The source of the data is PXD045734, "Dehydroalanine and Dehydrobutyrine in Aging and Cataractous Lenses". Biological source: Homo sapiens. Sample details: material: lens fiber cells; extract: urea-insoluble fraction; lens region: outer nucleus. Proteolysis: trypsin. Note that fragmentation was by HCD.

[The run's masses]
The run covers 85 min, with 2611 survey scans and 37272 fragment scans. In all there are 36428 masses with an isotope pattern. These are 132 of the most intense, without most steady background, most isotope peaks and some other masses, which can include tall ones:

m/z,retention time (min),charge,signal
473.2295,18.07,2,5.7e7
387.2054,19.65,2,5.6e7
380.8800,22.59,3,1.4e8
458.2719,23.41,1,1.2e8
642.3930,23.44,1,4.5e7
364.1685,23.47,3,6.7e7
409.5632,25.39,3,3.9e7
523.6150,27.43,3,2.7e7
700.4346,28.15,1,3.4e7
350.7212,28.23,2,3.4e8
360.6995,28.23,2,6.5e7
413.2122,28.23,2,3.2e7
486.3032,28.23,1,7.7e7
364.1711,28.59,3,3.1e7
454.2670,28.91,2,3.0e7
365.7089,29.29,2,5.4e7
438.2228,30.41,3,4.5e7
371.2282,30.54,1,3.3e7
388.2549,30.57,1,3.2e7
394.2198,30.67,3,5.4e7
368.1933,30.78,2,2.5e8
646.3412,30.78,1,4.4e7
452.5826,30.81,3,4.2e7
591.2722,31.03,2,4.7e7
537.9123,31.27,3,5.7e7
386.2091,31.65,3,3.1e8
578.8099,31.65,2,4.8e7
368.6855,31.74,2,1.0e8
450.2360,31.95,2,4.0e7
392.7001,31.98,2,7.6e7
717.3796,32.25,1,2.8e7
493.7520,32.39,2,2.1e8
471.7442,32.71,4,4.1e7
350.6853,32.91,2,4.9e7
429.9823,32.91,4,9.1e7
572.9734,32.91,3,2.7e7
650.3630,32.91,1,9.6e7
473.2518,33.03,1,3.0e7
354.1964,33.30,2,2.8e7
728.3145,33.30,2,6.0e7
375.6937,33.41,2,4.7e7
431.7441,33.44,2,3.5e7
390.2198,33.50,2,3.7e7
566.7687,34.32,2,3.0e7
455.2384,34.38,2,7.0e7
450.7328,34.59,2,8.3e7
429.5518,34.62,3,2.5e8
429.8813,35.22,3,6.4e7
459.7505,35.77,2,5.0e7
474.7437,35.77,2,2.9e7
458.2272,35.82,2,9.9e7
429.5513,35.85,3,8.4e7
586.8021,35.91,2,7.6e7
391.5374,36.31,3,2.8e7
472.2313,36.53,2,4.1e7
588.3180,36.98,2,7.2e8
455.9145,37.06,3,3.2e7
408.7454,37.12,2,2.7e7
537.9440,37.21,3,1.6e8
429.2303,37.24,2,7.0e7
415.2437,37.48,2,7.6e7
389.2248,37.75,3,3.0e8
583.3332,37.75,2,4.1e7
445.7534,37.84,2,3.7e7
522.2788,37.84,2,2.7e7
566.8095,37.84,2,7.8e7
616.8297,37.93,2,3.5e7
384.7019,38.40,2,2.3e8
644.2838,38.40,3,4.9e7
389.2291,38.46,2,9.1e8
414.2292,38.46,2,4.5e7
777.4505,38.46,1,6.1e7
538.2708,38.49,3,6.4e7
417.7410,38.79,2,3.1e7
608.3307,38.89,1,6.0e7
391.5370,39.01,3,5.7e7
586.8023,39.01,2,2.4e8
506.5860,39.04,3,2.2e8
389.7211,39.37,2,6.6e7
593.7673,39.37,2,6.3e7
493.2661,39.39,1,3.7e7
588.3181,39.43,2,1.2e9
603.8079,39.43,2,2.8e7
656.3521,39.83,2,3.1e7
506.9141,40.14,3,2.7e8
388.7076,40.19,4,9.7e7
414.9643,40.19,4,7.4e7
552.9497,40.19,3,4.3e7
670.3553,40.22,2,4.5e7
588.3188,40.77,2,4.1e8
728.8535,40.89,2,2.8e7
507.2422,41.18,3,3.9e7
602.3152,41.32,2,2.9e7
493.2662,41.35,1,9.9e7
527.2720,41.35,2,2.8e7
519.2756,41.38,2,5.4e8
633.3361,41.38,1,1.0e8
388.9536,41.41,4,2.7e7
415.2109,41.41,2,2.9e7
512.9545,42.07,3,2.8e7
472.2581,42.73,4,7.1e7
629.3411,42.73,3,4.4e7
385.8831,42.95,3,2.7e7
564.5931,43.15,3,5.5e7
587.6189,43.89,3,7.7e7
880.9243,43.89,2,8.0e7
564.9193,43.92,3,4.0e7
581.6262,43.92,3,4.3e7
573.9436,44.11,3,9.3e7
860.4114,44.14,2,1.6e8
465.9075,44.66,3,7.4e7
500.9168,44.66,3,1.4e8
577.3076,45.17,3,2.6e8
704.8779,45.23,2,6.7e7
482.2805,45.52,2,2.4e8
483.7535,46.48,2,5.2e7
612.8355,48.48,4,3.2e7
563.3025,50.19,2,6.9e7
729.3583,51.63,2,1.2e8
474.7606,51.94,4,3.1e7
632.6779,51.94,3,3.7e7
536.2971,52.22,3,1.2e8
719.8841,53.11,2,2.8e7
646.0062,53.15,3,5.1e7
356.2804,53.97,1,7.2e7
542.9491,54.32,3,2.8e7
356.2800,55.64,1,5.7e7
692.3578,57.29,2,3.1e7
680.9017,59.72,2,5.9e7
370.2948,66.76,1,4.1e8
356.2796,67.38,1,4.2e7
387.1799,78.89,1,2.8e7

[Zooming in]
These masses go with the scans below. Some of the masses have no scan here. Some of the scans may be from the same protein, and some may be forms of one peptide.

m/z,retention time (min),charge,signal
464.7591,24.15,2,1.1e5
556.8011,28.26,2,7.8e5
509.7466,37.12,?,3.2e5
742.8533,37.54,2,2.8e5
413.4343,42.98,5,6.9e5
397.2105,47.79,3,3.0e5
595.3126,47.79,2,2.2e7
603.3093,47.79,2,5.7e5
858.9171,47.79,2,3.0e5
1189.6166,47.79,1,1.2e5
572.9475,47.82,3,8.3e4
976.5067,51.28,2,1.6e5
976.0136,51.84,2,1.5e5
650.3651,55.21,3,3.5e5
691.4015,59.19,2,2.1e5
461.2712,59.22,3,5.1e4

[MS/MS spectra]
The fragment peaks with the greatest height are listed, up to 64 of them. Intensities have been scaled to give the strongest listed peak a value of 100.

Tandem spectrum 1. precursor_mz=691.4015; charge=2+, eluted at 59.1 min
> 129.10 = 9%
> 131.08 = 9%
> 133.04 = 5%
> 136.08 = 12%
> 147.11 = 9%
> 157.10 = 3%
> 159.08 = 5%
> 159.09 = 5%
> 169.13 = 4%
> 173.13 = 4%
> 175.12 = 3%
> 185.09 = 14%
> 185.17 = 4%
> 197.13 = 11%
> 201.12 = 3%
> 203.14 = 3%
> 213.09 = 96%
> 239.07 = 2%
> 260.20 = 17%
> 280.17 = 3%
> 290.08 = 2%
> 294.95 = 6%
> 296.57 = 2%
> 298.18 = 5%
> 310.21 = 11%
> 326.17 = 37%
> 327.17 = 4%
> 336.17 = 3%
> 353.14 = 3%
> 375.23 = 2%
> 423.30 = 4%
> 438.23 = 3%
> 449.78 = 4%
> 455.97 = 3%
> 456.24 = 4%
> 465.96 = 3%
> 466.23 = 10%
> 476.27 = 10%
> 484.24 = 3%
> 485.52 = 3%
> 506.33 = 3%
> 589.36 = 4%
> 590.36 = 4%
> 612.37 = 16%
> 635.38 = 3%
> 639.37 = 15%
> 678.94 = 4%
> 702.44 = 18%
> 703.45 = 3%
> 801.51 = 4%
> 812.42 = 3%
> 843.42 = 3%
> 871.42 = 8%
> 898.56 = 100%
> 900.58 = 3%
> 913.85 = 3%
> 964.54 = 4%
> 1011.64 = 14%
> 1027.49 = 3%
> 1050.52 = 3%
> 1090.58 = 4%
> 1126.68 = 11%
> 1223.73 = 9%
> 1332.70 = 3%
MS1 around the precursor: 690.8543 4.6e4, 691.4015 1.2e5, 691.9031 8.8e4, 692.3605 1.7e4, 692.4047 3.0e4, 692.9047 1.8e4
Suggested sequence: GTPDLPVLLTDLK
Confidence: 99%
Source protein: Aldehyde dehydrogenase 1A1 (ALDH1A1, P00352)
Peak annotations: {"y1-18": 129.10, "a2": 131.08, "y1": 147.11, "b2": 159.08, "internal-PV-28": 169.13, "internal-PD-28": 185.09, "internal-PV": 197.13, "internal-PD": 213.09, "y2": 260.20, "internal-LPV": 310.21, "internal-PDL": 326.17, "b4-18": 353.14, "y3": 375.23, "internal-LPVL": 423.30, "y8^2": 449.78, "b5-18": 466.23, "y4": 476.27, "b5": 484.24, "y9^2": 506.33, "y5": 589.36, "y11^2": 612.37, "internal-PDLPVL": 635.38, "internal-PVLLTD": 639.37, "y6": 702.44, "y7": 801.51, "y8": 898.56, "y9": 1011.64, "y10": 1126.68, "y11": 1223.73}

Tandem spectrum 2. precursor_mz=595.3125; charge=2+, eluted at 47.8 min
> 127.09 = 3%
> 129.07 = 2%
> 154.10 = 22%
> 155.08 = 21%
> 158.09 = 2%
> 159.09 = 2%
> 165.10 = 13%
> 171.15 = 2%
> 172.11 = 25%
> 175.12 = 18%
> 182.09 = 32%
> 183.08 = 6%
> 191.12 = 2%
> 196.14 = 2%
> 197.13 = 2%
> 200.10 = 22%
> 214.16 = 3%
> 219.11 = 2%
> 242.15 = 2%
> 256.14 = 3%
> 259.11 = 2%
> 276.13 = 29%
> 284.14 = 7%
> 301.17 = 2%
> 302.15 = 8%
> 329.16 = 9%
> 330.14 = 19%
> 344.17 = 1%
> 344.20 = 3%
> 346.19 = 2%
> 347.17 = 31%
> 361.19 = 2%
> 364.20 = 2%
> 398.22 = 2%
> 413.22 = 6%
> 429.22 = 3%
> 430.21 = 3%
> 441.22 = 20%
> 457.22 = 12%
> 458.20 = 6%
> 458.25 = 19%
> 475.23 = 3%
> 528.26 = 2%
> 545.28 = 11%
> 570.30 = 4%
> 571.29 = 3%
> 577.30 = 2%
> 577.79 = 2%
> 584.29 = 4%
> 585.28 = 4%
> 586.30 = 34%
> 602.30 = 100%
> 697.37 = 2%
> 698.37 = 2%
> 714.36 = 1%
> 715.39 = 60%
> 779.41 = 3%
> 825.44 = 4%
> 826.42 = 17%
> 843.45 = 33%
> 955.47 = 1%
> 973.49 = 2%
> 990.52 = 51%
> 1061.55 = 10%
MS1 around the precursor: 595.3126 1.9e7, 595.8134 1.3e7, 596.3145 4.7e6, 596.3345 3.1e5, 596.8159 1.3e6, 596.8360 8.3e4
Suggested sequence: QAFQIGSPWR
Confidence: 99%
Source protein: Aldehyde dehydrogenase 1A1 (ALDH1A1, P00352)
Peak annotations: {"y1-17": 158.09, "imm W": 159.09, "a2": 172.11, "y1": 175.12, "b2-18": 182.09, "b2-17": 183.08, "internal-AF-28": 191.12, "b2": 200.10, "internal-QI-28": 214.16, "internal-AF": 219.11, "internal-QI": 242.15, "internal-PW-28": 256.14, "internal-FQ": 276.13, "internal-PW": 284.14, "b3-18": 329.16, "b3-17": 330.14, "b3": 347.17, "y2": 361.19, "y7-18^2": 413.22, "y3-17": 441.22, "b4-18": 457.22, "b4-17": 458.20, "y3": 458.25, "b4": 475.23, "y4-17": 528.26, "y4": 545.28, "b5-18": 570.30, "b5-17": 571.29, "y5-18": 584.29, "y5-17": 585.28, "precursor-18^2": 586.30, "y5": 602.30, "y6-18": 697.37, "y6-17": 698.37, "b7-18": 714.36, "y6": 715.39, "y7-18": 825.44, "y7-17": 826.42, "y7": 843.45, "y8-17": 973.49, "y8": 990.52, "y9": 1061.55}

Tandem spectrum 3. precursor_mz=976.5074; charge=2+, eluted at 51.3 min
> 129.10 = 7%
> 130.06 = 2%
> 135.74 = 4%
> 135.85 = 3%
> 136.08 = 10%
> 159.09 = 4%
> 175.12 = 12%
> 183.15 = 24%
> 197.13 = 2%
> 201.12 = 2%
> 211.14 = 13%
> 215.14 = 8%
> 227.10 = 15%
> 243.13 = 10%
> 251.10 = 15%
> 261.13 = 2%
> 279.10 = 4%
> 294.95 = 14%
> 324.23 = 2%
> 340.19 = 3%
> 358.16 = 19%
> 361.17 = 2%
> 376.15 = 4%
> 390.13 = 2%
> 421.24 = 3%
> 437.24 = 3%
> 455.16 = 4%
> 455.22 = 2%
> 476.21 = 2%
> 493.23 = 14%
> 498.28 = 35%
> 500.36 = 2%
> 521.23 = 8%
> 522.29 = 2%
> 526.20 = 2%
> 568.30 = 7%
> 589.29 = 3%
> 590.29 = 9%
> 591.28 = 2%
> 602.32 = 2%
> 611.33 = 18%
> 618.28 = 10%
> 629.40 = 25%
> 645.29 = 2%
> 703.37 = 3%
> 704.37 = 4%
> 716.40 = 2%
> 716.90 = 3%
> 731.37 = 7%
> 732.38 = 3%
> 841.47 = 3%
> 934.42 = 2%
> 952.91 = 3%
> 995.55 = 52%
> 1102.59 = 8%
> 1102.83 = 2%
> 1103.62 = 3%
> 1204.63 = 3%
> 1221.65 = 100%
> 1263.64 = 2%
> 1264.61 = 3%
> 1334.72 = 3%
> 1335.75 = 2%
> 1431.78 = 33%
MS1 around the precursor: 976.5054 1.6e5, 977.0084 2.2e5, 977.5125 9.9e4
Suggested sequence: LEN[Deamidated]YPIPEPGPN[Deamidated]EVLLR
Confidence: 99%
Source protein: Sorbitol dehydrogenase (SORD, Q00796)
Peak annotations: {"imm Y": 136.08, "y1": 175.12, "internal-PI-28": 183.15, "internal-PI": 211.14, "a2": 215.14, "internal-PE": 227.10, "b2": 243.13, "internal-N[Deamidated]Y-28": 251.10, "internal-YP": 261.13, "internal-N[Deamidated]Y": 279.10, "internal-IPE": 340.19, "b3": 358.16, "internal-N[Deamidated]YP": 376.15, "internal-PIPE": 437.24, "a4": 493.23, "y9^2": 498.28, "y4": 500.36, "b4": 521.23, "a5": 590.29, "y11-18^2": 602.32, "y11^2": 611.33, "b5": 618.28, "y5": 629.40, "a6": 703.37, "y13^2": 716.40, "y13^2 M+1": 716.90, "b6": 731.37, "y7": 841.47, "y9": 995.55, "y11-17": 1204.63, "y11": 1221.65, "y12": 1334.72, "y13": 1431.78}

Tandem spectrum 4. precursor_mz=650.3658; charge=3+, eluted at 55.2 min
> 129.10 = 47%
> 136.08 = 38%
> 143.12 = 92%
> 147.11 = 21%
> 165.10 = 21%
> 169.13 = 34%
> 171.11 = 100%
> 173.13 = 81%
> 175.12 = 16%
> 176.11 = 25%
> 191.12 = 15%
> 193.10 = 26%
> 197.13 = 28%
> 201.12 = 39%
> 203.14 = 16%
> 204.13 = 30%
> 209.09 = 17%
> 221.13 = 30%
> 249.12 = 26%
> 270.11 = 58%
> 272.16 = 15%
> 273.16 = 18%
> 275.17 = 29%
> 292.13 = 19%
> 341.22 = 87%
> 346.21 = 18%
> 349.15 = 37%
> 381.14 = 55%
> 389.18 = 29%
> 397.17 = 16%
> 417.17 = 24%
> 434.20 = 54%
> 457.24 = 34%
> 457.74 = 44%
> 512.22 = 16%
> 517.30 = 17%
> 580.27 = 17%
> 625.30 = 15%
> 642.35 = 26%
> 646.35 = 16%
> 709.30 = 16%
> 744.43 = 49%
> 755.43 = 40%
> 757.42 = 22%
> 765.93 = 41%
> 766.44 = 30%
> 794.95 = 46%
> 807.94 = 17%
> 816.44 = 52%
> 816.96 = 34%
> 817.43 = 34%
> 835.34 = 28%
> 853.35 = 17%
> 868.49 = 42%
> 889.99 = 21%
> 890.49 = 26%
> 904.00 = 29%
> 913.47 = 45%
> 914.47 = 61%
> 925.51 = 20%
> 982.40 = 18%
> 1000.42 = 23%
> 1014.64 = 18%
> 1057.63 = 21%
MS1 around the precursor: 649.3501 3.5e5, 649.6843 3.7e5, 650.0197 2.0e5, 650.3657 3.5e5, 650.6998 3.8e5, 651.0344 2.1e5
Suggested sequence: VAFTGSTEVGKLIK[Carbamyl]EAAGK
Confidence: 85%
Source protein: Aldehyde dehydrogenase 1A1 (ALDH1A1, P00352)
Peak annotations: {"y1-18": 129.10, "a2": 143.12, "y1": 147.11, "b2": 171.11, "y2": 204.13, "y3": 275.17, "y4": 346.21, "y5-18": 457.24, "y6": 646.35, "y15-17^2": 757.42, "y15^2": 765.93, "y16-17^2": 807.94, "y17^2": 889.99, "y17^2 M+1": 890.49, "y18^2": 925.51, "y10": 1057.63}

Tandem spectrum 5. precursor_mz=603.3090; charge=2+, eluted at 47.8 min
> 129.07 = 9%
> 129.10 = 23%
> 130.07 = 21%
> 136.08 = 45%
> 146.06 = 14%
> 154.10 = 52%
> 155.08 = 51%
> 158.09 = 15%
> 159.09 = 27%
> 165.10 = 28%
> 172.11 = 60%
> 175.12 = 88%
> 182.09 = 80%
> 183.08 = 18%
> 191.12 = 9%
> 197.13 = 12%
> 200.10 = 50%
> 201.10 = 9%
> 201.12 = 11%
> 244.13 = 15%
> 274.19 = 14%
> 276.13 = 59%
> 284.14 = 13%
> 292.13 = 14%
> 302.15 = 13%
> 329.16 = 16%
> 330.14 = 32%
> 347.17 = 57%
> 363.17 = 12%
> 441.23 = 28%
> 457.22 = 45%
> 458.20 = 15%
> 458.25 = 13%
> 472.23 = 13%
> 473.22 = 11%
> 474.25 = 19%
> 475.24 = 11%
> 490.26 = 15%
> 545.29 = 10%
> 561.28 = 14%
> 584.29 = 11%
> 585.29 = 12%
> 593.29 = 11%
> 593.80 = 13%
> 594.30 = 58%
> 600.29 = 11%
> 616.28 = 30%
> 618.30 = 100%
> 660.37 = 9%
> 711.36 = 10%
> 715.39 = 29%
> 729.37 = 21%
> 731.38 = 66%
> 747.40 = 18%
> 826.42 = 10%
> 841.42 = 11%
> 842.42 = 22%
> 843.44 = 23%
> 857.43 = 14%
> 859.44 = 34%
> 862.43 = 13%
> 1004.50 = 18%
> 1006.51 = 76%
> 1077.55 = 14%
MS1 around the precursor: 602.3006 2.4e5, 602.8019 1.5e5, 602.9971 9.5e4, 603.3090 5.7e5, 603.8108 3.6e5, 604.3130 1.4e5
Suggested sequence: QAFQIGSPW[Oxidation]R
Confidence: 35%
Other candidates: QAFQIGSP[Oxidation]WR, probability 30%
The doubt is over which residue is modified.
Source protein: Aldehyde dehydrogenase 1A1 (ALDH1A1, P00352), if the peptide is right
Peak annotations (top candidate): {"y1-17": 158.09, "imm W": 159.09, "a2": 172.11, "y1": 175.12, "b2-18": 182.09, "b2-17": 183.08, "b2": 200.10, "internal-FQ": 276.13, "b3-18": 329.16, "b3-17": 330.14, "b3": 347.17, "b4-18": 457.22, "b4-17": 458.20, "y3": 474.25, "b4": 475.24, "y4": 561.28, "precursor-18^2": 594.30, "y5-18": 600.29, "y5": 618.30, "y6": 731.38, "y7-17": 842.42, "y7": 859.44, "y8": 1006.51, "y9": 1077.55}

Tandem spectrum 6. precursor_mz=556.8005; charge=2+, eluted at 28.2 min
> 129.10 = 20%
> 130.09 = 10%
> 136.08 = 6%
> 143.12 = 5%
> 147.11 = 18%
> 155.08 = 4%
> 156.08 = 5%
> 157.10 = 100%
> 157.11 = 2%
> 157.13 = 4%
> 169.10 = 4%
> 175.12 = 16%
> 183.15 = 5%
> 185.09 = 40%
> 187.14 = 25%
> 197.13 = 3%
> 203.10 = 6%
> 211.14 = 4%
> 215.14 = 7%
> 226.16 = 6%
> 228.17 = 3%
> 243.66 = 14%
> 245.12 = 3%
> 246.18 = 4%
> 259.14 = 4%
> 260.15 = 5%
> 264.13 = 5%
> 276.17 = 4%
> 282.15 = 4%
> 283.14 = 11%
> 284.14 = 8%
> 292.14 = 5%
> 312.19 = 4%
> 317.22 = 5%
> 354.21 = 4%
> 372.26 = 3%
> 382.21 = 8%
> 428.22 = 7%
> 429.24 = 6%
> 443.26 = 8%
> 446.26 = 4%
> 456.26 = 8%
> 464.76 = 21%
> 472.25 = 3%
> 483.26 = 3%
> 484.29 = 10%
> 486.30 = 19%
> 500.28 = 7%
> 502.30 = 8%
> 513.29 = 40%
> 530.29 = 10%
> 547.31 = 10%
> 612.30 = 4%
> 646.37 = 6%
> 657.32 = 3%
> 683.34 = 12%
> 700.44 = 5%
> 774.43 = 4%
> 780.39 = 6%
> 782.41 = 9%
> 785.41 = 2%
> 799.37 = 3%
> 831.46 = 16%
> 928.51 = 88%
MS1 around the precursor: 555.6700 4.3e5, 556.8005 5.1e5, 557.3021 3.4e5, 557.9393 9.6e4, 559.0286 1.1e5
Suggested sequence: SPPGQVTEAVK
Confidence: 99%
Source protein: Aldo-keto reductase family 1 member B1 (AKR1B1, P15121)
Peak annotations: {"y1-18": 129.10, "y1-17": 130.09, "y1": 147.11, "internal-PG": 155.08, "a2": 157.10, "b2": 185.09, "y2-18": 228.17, "y2": 246.18, "b3-18": 264.13, "b3": 282.15, "internal-PGQ": 283.14, "y3": 317.22, "internal-PGQV": 382.21, "y4-17": 429.24, "y4": 446.26, "y9^2": 464.76, "internal-PGQVT": 483.26, "y10^2": 513.29, "y5": 547.31, "internal-PGQVTE": 612.30, "y6": 646.37, "y7": 774.43, "y8": 831.46, "y9": 928.51}

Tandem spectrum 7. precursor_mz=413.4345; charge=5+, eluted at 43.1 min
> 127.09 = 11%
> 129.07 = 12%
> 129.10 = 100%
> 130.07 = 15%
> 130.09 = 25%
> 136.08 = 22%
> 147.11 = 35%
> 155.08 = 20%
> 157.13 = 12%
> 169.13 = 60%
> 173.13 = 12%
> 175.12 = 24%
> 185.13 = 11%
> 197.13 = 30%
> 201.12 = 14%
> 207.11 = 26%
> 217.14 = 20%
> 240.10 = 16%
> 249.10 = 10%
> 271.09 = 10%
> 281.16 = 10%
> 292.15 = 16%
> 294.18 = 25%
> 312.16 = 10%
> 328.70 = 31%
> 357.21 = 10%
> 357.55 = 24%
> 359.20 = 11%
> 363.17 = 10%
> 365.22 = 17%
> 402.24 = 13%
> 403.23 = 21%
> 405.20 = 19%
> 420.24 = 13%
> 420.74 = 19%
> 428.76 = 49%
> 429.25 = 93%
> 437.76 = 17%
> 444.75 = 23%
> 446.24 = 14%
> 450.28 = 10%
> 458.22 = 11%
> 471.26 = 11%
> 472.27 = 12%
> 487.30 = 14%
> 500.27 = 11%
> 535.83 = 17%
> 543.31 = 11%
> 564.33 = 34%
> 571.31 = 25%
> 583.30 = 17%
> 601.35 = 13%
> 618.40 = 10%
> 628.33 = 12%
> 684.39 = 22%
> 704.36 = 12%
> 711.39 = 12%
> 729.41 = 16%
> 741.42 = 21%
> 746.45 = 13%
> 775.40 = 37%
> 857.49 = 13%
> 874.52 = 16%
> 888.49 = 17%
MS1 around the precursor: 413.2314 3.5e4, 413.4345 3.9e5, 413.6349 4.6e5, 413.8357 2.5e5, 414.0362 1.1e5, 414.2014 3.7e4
Suggested sequence: IAKEEIFGPVQQIMK[Carbamidomethyl]FK
Confidence: 20%
Other candidates: IAKEEIFGPVQQIM[Carbamidomethyl]KFK, probability 5%
The doubt is over which residue is modified.
Source protein: Aldehyde dehydrogenase 1A1 (ALDH1A1, P00352), if the peptide is right
Peak annotations (top candidate): {"y1-18": 129.10, "y1-17": 130.09, "y1": 147.11, "a2": 157.13, "b2": 185.13, "y2": 294.18, "b8^2": 444.75, "a5": 543.31, "b5": 571.31, "b6": 684.39, "b8": 888.49}

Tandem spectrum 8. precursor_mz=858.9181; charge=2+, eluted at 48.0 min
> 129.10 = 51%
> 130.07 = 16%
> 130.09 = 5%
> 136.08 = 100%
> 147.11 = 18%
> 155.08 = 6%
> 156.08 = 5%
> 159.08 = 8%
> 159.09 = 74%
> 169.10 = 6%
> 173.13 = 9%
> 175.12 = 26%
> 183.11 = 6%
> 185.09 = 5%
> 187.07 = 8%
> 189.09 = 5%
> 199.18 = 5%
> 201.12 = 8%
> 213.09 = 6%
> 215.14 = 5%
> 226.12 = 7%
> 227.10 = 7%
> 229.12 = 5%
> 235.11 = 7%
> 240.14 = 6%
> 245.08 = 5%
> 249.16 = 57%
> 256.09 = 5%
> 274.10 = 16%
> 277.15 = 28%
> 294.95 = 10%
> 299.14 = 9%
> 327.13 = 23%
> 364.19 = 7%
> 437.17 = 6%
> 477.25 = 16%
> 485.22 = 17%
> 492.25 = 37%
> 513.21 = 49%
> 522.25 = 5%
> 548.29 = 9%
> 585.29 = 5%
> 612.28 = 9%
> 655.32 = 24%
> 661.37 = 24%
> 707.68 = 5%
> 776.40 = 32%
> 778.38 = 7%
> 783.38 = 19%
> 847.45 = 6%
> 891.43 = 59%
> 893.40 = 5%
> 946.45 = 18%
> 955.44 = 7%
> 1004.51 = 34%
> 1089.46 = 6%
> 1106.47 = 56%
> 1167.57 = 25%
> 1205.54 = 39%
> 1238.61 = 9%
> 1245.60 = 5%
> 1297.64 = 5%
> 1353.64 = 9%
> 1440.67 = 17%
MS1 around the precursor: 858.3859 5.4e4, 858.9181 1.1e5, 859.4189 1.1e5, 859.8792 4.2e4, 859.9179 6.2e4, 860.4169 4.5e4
Suggested sequence: LYSN[Deamidated]AYLN[Deamidated]DLAGC[Carbamidomethyl]IK
Confidence: 99%
Source protein: Aldehyde dehydrogenase 1A1 (ALDH1A1, P00352)
Peak annotations: {"y1-18": 129.10, "y1-17": 130.09, "imm Y": 136.08, "y1": 147.11, "a2": 249.16, "internal-SN[Deamidated]A-18": 256.09, "internal-SN[Deamidated]A": 274.10, "b2": 277.15, "b3": 364.19, "internal-YSN[Deamidated]A": 437.17, "y4": 477.25, "y5": 548.29, "y6": 661.37, "y7": 776.40, "y8": 891.43, "y9": 1004.51, "y10": 1167.57, "y11": 1238.61, "y12": 1353.64, "y13": 1440.67}

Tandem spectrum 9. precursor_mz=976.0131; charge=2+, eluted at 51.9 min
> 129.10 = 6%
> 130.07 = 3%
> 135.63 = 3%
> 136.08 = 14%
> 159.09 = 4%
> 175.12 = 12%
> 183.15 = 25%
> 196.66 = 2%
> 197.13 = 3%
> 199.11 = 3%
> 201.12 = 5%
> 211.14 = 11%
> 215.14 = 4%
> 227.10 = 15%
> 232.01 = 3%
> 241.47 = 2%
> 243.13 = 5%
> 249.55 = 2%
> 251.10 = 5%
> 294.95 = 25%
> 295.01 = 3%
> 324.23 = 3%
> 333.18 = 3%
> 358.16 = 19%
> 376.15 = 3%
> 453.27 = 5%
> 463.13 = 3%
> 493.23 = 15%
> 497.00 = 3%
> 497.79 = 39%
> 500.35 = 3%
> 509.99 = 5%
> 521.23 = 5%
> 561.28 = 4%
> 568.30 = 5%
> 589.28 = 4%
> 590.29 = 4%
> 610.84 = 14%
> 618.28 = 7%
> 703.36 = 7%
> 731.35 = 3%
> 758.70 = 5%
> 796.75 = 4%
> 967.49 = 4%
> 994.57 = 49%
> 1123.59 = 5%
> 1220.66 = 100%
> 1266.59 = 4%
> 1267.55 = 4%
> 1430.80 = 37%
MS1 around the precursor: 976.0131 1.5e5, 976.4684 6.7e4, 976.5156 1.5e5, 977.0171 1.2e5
Compared with scan 3, this peptide measures about 0.99 Da lighter. The peaks in common include scan 3's b2, b3, b4, b5, b6, y1 and y4. Shifted by that mass, divided by the ion's charge: that scan's y9 to 994.57, y9^2 to 497.79, y11 to 1220.66, y11^2 to 610.84, y13 to 1430.80.
Suggested sequence: LEN[Deamidated]YPIPEPGPNEVLLR
Confidence: 99%
Source protein: Sorbitol dehydrogenase (SORD, Q00796)
Peak annotations: {"imm Y": 136.08, "y1": 175.12, "internal-PI-28": 183.15, "internal-PE-28": 199.11, "internal-PI": 211.14, "a2": 215.14, "internal-PE": 227.10, "b2": 243.13, "b3": 358.16, "internal-N[Deamidated]YP": 376.15, "a4": 493.23, "y9^2": 497.79, "y4": 500.35, "b4": 521.23, "y11^2": 610.84, "b5": 618.28, "a6": 703.36, "b6": 731.35, "precursor-17^2": 967.49, "y9": 994.57, "y11": 1220.66, "y13": 1430.80}

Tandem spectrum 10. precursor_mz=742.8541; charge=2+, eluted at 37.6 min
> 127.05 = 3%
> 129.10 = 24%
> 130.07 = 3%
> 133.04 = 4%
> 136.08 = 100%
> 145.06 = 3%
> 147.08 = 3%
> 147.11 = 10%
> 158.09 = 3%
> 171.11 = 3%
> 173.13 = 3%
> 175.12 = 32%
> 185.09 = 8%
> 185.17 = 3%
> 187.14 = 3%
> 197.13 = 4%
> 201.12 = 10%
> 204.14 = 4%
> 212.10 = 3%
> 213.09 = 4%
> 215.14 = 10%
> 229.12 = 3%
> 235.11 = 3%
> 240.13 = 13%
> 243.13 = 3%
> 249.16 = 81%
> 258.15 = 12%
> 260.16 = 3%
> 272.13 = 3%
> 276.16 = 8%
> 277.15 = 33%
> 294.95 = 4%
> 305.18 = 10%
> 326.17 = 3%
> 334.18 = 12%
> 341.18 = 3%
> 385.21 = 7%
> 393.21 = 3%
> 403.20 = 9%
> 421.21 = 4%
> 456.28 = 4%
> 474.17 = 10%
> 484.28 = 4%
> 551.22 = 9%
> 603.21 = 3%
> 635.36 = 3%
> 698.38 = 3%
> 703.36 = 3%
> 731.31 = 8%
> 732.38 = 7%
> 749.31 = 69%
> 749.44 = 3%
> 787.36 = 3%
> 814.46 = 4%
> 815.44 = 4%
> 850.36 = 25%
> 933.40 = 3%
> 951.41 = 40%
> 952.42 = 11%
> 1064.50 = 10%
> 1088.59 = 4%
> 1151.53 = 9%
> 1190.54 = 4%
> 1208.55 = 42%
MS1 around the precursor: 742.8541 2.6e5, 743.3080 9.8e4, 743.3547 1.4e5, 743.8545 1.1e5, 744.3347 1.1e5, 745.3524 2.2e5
Suggested sequence: YLGSLTTPTC[Carbamidomethyl]DEK
Confidence: 99%
Source protein: Carbonic anhydrase 4 (CA4, P22748)
Peak annotations: {"internal-GS-18": 127.05, "y1-18": 129.10, "imm C(cam)": 133.04, "imm Y": 136.08, "internal-GS": 145.06, "y1": 147.11, "internal-LG": 171.11, "internal-SL-28": 173.13, "internal-LT-28": 187.14, "internal-LT-18": 197.13, "internal-SL": 201.12, "internal-LT": 215.14, "a2": 249.16, "y2-18": 258.15, "y2": 276.16, "b2": 277.15, "b3": 334.18, "a4": 393.21, "b4-18": 403.20, "b4": 421.21, "internal-PTC[Carbamidomethyl]D": 474.17, "y4": 551.22, "internal-PTC[Carbamidomethyl]DE": 603.21, "y6-18": 731.31, "y6": 749.31, "b8-18": 815.44, "y7": 850.36, "y8-18": 933.40, "y8": 951.41, "y9": 1064.50, "y10": 1151.53, "y11-18": 1190.54, "y11": 1208.55}

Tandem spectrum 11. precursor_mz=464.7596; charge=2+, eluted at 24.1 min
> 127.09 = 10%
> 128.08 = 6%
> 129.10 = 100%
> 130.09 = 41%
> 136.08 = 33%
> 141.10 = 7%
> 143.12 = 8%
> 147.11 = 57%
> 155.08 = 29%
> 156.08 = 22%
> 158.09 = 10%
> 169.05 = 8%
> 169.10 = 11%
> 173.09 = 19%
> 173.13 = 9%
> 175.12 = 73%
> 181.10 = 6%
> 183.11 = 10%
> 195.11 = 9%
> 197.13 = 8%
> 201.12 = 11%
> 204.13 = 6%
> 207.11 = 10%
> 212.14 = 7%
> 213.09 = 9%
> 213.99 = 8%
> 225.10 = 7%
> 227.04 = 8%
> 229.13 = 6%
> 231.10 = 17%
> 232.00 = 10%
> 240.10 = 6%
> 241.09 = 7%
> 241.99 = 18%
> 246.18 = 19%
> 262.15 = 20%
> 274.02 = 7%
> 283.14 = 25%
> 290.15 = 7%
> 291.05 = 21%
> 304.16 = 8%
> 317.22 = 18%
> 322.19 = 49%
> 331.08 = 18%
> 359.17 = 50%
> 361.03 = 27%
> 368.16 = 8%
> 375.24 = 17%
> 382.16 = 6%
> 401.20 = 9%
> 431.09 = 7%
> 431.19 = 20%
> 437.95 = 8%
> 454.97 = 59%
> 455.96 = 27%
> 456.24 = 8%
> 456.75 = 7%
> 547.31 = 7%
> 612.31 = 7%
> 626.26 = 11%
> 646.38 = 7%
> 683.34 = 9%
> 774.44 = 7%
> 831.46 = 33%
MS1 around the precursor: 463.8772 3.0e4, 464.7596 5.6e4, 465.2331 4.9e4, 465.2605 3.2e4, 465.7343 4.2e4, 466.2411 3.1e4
Relative to scan 6, the neutral mass is about 184.08 Da lighter. Shared peaks include scan 6's y1, y2, y3, y5, y6, y7 and y8.
Suggested sequence: PGQVTEAVK
Confidence: 99%
Source protein: Aldo-keto reductase family 1 member B1 (AKR1B1, P15121)
Peak annotations: {"a2": 127.09, "y1-18": 129.10, "y1-17": 130.09, "y1": 147.11, "b2": 155.08, "y2": 246.18, "b3": 283.14, "y3": 317.22, "internal-VTEA": 401.20, "precursor-17^2": 456.24, "y5": 547.31, "b6": 612.31, "y6": 646.38, "b7": 683.34, "y7": 774.44, "y8": 831.46}

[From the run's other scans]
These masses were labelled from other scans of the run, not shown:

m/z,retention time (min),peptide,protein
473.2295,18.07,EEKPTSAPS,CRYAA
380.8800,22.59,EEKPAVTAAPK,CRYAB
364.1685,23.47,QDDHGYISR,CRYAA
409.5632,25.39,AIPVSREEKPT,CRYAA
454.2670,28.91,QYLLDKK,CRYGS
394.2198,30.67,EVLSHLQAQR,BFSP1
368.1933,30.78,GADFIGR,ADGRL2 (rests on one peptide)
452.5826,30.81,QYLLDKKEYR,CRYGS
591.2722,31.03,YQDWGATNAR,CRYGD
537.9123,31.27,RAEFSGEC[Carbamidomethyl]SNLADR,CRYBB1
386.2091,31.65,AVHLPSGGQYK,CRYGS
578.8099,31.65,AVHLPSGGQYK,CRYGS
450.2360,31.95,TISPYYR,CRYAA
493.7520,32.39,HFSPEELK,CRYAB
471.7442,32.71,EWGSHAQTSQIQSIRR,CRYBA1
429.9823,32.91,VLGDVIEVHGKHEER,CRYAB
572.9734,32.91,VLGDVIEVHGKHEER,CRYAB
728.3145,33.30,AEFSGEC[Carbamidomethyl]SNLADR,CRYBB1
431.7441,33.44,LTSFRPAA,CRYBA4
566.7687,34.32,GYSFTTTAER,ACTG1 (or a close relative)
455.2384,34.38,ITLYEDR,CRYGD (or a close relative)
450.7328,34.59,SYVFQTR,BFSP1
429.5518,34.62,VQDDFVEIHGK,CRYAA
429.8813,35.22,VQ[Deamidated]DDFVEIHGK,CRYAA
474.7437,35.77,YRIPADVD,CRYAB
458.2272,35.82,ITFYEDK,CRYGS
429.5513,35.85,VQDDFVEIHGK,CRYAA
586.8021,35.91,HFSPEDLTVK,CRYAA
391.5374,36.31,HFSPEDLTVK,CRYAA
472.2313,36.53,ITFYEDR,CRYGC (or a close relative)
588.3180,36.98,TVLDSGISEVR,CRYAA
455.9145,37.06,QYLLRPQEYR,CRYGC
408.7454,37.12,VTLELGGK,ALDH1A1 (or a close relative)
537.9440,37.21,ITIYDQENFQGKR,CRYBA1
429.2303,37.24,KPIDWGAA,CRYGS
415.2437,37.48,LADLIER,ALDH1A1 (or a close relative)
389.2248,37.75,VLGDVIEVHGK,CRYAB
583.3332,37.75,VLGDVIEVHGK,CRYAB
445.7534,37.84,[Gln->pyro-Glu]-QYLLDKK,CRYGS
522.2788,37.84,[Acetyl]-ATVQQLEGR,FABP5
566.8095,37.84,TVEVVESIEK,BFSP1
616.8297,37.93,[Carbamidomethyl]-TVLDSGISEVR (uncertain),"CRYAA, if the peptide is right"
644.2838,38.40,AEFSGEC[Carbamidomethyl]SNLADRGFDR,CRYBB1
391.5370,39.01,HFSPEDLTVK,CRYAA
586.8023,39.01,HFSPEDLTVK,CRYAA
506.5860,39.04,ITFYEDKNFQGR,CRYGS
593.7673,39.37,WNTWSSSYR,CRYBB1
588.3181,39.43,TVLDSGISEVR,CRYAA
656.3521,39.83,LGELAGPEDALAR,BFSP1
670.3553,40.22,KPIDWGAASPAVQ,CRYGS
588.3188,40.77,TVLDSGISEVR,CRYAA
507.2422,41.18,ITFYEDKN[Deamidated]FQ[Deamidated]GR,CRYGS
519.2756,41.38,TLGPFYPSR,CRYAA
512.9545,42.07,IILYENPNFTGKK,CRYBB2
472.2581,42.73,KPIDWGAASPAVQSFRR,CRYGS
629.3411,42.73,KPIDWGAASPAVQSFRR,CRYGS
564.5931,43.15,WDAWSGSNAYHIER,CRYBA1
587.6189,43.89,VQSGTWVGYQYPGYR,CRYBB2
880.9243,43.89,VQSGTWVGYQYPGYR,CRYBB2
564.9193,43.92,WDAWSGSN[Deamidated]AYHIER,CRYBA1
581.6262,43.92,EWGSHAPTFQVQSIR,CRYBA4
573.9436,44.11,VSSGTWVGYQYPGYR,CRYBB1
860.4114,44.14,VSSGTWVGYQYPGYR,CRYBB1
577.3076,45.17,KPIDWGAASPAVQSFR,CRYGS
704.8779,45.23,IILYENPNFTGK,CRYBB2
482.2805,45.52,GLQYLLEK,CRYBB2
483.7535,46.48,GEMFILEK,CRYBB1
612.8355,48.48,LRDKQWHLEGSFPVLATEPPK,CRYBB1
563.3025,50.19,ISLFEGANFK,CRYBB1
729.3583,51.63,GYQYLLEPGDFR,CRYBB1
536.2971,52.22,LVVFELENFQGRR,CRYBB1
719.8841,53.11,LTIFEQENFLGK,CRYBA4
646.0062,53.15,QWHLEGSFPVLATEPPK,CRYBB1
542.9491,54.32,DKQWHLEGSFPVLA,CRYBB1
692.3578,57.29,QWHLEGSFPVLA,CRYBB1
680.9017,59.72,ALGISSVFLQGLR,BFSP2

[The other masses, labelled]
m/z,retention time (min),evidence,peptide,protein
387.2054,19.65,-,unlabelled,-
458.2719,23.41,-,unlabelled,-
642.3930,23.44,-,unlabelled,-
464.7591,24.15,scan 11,PGQVTEAVK,AKR1B1
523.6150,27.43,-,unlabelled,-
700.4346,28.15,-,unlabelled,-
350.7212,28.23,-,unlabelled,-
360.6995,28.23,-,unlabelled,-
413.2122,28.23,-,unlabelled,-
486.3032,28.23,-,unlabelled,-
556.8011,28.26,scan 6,SPPGQVTEAVK,AKR1B1
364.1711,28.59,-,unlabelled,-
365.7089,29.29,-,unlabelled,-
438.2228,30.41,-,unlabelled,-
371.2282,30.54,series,"probably an ethoxylated polymer, one of a series 44.026 Da apart in neutral mass",-
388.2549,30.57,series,"probably an ethoxylated polymer, one of a series 44.026 Da apart in neutral mass",-
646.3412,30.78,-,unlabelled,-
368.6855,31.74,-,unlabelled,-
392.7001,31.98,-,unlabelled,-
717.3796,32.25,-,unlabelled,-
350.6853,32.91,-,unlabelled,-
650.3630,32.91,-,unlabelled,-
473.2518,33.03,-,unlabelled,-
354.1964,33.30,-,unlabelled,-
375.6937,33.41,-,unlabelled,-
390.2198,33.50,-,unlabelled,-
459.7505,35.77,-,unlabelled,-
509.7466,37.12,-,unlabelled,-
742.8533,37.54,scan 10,YLGSLTTPTC[Carbamidomethyl]DEK,CA4
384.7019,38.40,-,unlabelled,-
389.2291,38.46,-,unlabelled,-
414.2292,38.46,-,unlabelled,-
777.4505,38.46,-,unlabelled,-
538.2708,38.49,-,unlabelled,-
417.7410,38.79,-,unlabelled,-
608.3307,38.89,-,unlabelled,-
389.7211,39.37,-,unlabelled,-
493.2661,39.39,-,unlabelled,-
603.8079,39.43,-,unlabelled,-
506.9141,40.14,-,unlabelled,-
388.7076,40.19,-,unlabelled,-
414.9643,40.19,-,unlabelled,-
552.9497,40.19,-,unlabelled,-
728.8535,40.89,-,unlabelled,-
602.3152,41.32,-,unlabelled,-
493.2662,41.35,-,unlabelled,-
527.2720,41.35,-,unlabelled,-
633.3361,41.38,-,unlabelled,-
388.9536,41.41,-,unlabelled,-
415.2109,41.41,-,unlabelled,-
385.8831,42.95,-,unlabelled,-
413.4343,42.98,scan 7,IAKEEIFGPVQQIMK[Carbamidomethyl]FK (only a guess),"ALDH1A1, if the peptide is right"
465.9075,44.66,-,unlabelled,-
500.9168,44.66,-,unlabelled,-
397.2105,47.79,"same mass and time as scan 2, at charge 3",QAFQIGSPWR,ALDH1A1
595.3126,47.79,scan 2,QAFQIGSPWR,ALDH1A1
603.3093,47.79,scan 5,QAFQIGSPW[Oxidation]R (only a guess),"ALDH1A1, if the peptide is right"
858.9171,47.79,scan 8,LYSN[Deamidated]AYLN[Deamidated]DLAGC[Carbamidomethyl]IK,ALDH1A1
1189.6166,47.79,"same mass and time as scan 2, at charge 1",QAFQIGSPWR,ALDH1A1
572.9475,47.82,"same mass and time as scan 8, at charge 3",LYSN[Deamidated]AYLN[Deamidated]DLAGC[Carbamidomethyl]IK,ALDH1A1
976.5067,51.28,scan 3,LEN[Deamidated]YPIPEPGPN[Deamidated]EVLLR,SORD
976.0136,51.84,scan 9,LEN[Deamidated]YPIPEPGPNEVLLR,SORD
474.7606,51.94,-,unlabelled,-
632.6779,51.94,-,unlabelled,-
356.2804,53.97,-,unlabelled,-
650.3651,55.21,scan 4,VAFTGSTEVGKLIK[Carbamyl]EAAGK,ALDH1A1
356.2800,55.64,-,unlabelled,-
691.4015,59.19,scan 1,GTPDLPVLLTDLK,ALDH1A1
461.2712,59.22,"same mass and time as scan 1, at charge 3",GTPDLPVLLTDLK,ALDH1A1
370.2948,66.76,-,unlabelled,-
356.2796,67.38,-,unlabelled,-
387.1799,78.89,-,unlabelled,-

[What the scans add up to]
- Scans 1, 2, 4 and 8: 4 peptides of Aldehyde dehydrogenase 1A1 (ALDH1A1, P00352). These scans cover residues 5-17, 69-78, 114-128 and 242-260 of its 501 residues. Scans 5 and 7 may belong here too.
- Scans 6 and 11: 2 peptides of Aldo-keto reductase family 1 member B1 (AKR1B1, P15121). These scans cover residues 23-33 of its 316 residues.